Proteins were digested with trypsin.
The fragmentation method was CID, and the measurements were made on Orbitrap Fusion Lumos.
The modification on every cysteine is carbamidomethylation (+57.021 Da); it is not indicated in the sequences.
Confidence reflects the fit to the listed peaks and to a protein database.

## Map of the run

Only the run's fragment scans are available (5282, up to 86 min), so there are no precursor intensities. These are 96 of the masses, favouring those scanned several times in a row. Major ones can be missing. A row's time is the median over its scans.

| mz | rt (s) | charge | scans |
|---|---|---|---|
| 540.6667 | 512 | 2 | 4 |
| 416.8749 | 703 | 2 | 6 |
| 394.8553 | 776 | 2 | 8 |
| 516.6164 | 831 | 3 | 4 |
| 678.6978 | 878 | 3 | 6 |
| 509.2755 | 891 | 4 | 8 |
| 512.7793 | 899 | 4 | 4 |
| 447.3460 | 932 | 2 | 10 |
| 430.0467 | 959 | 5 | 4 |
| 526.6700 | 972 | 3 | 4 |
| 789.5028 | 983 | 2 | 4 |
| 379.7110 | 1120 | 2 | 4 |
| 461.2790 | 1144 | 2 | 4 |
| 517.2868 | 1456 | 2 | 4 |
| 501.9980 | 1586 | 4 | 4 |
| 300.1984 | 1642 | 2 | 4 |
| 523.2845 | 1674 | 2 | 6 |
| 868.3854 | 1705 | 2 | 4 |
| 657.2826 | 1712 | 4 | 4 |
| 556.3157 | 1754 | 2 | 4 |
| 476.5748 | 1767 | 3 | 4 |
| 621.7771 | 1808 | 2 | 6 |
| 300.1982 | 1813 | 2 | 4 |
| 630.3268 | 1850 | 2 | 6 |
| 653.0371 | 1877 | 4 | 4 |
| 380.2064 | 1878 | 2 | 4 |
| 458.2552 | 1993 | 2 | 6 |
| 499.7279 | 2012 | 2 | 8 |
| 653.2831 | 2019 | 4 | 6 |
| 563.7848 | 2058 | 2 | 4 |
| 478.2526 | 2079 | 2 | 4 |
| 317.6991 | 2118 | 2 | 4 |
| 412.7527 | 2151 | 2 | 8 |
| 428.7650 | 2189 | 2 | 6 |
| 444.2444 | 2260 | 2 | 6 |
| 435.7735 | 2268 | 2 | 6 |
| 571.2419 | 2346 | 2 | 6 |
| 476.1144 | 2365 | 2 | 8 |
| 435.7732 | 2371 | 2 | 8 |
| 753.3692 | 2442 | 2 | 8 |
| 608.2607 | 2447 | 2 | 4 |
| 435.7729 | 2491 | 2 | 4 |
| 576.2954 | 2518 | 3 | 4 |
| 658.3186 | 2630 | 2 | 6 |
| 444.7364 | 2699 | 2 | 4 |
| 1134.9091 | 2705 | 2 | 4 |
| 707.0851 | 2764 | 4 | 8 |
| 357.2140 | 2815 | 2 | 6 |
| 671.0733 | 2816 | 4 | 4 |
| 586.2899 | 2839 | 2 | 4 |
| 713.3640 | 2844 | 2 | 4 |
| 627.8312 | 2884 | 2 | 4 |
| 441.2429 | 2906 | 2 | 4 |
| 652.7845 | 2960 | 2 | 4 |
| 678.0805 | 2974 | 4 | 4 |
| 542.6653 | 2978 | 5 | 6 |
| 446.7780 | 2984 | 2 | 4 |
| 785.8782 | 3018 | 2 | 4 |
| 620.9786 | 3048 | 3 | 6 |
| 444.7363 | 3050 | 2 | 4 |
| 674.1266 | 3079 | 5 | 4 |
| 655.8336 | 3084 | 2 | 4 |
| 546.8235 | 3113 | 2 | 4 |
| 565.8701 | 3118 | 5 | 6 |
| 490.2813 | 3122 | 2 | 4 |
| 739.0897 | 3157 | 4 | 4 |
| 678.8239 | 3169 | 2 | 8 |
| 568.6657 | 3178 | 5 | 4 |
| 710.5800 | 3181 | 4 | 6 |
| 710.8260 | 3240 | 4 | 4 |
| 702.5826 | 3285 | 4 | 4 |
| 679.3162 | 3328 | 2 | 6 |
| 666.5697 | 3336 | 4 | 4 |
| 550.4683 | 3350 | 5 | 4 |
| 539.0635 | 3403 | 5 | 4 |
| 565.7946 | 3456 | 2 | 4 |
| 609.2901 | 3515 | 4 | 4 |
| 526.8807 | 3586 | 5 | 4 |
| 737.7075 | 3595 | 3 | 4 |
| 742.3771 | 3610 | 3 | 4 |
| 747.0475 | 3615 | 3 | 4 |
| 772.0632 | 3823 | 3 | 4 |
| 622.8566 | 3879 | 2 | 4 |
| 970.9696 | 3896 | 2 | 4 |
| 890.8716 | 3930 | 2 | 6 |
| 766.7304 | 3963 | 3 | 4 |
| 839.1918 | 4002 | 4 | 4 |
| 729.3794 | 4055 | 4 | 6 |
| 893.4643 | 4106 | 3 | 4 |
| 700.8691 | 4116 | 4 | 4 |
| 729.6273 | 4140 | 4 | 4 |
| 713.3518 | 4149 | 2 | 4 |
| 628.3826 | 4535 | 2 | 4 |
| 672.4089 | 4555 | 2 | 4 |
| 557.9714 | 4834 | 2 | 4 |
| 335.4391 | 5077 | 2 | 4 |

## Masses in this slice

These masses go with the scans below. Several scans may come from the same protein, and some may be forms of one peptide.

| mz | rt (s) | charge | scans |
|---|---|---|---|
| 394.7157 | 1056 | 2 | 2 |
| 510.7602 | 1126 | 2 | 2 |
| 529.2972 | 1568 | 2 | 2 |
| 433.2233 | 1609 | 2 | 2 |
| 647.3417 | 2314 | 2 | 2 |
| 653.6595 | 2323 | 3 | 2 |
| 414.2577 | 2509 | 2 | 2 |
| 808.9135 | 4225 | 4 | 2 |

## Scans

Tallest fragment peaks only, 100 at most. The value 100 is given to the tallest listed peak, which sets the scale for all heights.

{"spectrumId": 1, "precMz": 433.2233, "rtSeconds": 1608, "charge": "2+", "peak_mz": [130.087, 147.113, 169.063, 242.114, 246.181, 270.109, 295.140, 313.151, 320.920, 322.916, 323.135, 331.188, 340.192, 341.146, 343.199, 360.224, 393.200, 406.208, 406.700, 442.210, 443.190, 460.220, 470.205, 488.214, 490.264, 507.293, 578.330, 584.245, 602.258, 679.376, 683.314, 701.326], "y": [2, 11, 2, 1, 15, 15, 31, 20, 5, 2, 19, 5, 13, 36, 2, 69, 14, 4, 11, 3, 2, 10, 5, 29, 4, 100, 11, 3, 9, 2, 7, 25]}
Interpretation: EGTAFNVK
Estimated probability: 99%
Explained peaks:
mz,ion
147.113,y1
246.181,y2
360.224,y3
507.293,y4
578.330,y5
679.376,y6
340.192,y6++
130.087,y1-NH3
343.199,y3-NH3
490.264,y4-NH3
331.188,y6-H2O++
169.063,b2-H2O
270.109,b3-H2O
341.146,b4-H2O
488.214,b5-H2O
602.258,b6-H2O
701.326,b7-H2O

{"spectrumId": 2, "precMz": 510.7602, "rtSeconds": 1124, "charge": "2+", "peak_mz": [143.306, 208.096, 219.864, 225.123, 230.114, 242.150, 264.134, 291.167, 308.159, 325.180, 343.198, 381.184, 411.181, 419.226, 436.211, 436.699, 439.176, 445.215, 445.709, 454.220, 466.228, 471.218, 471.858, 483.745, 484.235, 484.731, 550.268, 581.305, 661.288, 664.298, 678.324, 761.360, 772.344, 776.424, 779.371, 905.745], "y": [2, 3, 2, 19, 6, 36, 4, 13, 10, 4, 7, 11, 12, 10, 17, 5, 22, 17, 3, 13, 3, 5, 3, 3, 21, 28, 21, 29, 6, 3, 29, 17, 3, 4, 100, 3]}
Interpretation: IQTQMQSGK
Estimated probability: 99%
Explained peaks:
mz,ion
291.167,y3
419.226,y4
550.268,y5
678.324,y6
779.371,y7
454.220,y8++
242.150,b2
343.198,b3
761.360,y7-H2O
381.184,y7-H2O++
445.215,y8-H2O++
445.709,y8-NH3++
225.123,b2-NH3
230.114,int QT

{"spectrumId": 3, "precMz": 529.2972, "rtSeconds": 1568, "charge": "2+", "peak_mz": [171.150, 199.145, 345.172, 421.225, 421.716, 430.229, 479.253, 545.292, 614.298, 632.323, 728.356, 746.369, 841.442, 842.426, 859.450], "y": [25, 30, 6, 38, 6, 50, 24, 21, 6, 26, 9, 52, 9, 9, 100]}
Interpretation: VVINSPETAK
Estimated probability: 90%
Explained peaks:
mz,ion
545.292,y5
632.323,y6
746.369,y7
859.450,y8
430.229,y8++
199.145,b2
728.356,y7-H2O
841.442,y8-H2O
842.426,y8-NH3
421.225,y8-H2O++
421.716,y8-NH3++
171.150,a2

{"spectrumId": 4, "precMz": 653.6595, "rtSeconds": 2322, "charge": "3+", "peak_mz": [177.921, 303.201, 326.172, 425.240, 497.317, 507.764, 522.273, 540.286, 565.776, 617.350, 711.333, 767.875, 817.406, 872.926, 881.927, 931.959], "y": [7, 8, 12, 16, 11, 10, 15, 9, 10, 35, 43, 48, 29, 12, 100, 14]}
Interpretation: PVEVIYEDDQQKPDVGK
Estimated probability: 90%
Explained peaks:
mz,ion
303.201,y3
507.764,y9++
711.333,y12++
767.875,y13++
817.406,y14++
881.927,y15++
326.172,b3
425.240,b4
872.926,y15-H2O++

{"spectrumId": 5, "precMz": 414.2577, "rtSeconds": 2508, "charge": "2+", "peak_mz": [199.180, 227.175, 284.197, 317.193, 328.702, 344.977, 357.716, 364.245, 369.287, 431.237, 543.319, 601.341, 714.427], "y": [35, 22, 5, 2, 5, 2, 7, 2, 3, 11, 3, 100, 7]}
Interpretation: ILGLNAAR
Estimated probability: 98%
Explained peaks:
mz,ion
317.193,y3
431.237,y4
601.341,y6
714.427,y7
357.716,y7++
227.175,b2
284.197,b3
199.180,a2

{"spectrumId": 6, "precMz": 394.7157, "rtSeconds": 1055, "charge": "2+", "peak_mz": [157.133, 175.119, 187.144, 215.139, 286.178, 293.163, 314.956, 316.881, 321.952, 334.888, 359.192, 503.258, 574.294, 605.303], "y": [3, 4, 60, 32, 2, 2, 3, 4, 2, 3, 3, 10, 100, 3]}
Interpretation: TIAQAER
Estimated probability: 90%
Explained peaks:
mz,ion
175.119,y1
503.258,y4
574.294,y5
215.139,b2
286.178,b3
187.144,a2

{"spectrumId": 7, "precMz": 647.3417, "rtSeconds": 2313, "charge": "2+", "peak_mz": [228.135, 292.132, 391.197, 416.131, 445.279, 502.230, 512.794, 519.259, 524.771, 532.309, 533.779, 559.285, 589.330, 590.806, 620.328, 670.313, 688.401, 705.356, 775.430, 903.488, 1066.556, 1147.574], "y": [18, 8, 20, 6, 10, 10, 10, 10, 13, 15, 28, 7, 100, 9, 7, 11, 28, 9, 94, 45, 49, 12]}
Interpretation: LNYQSIGSGGGIK
Estimated probability: 99%
Explained peaks:
mz,ion
688.401,y8
775.430,y9
903.488,y10
1066.556,y11
533.779,y11++
590.806,y12++
228.135,b2
391.197,b3
519.259,b4
1147.574,b12
524.771,y11-H2O++
502.230,b4-NH3
292.132,int YQ

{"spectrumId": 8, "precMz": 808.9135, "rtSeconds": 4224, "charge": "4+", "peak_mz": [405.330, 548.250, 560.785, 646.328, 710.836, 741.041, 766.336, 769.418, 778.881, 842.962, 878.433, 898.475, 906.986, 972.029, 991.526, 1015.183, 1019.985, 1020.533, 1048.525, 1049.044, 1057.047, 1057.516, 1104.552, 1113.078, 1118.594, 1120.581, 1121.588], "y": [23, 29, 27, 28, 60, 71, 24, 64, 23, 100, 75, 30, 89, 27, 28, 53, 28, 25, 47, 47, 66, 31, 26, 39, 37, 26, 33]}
Interpretation: not identified

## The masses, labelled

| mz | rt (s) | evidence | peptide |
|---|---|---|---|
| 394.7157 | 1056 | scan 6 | TIAQAER |
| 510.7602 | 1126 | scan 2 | IQTQMQSGK |
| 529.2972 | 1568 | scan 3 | VVINSPETAK |
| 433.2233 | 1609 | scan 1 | EGTAFNVK |
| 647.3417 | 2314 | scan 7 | LNYQSIGSGGGIK |
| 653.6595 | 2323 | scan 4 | PVEVIYEDDQQKPDVGK |
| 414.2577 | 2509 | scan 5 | ILGLNAAR |
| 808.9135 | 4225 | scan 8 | unknown |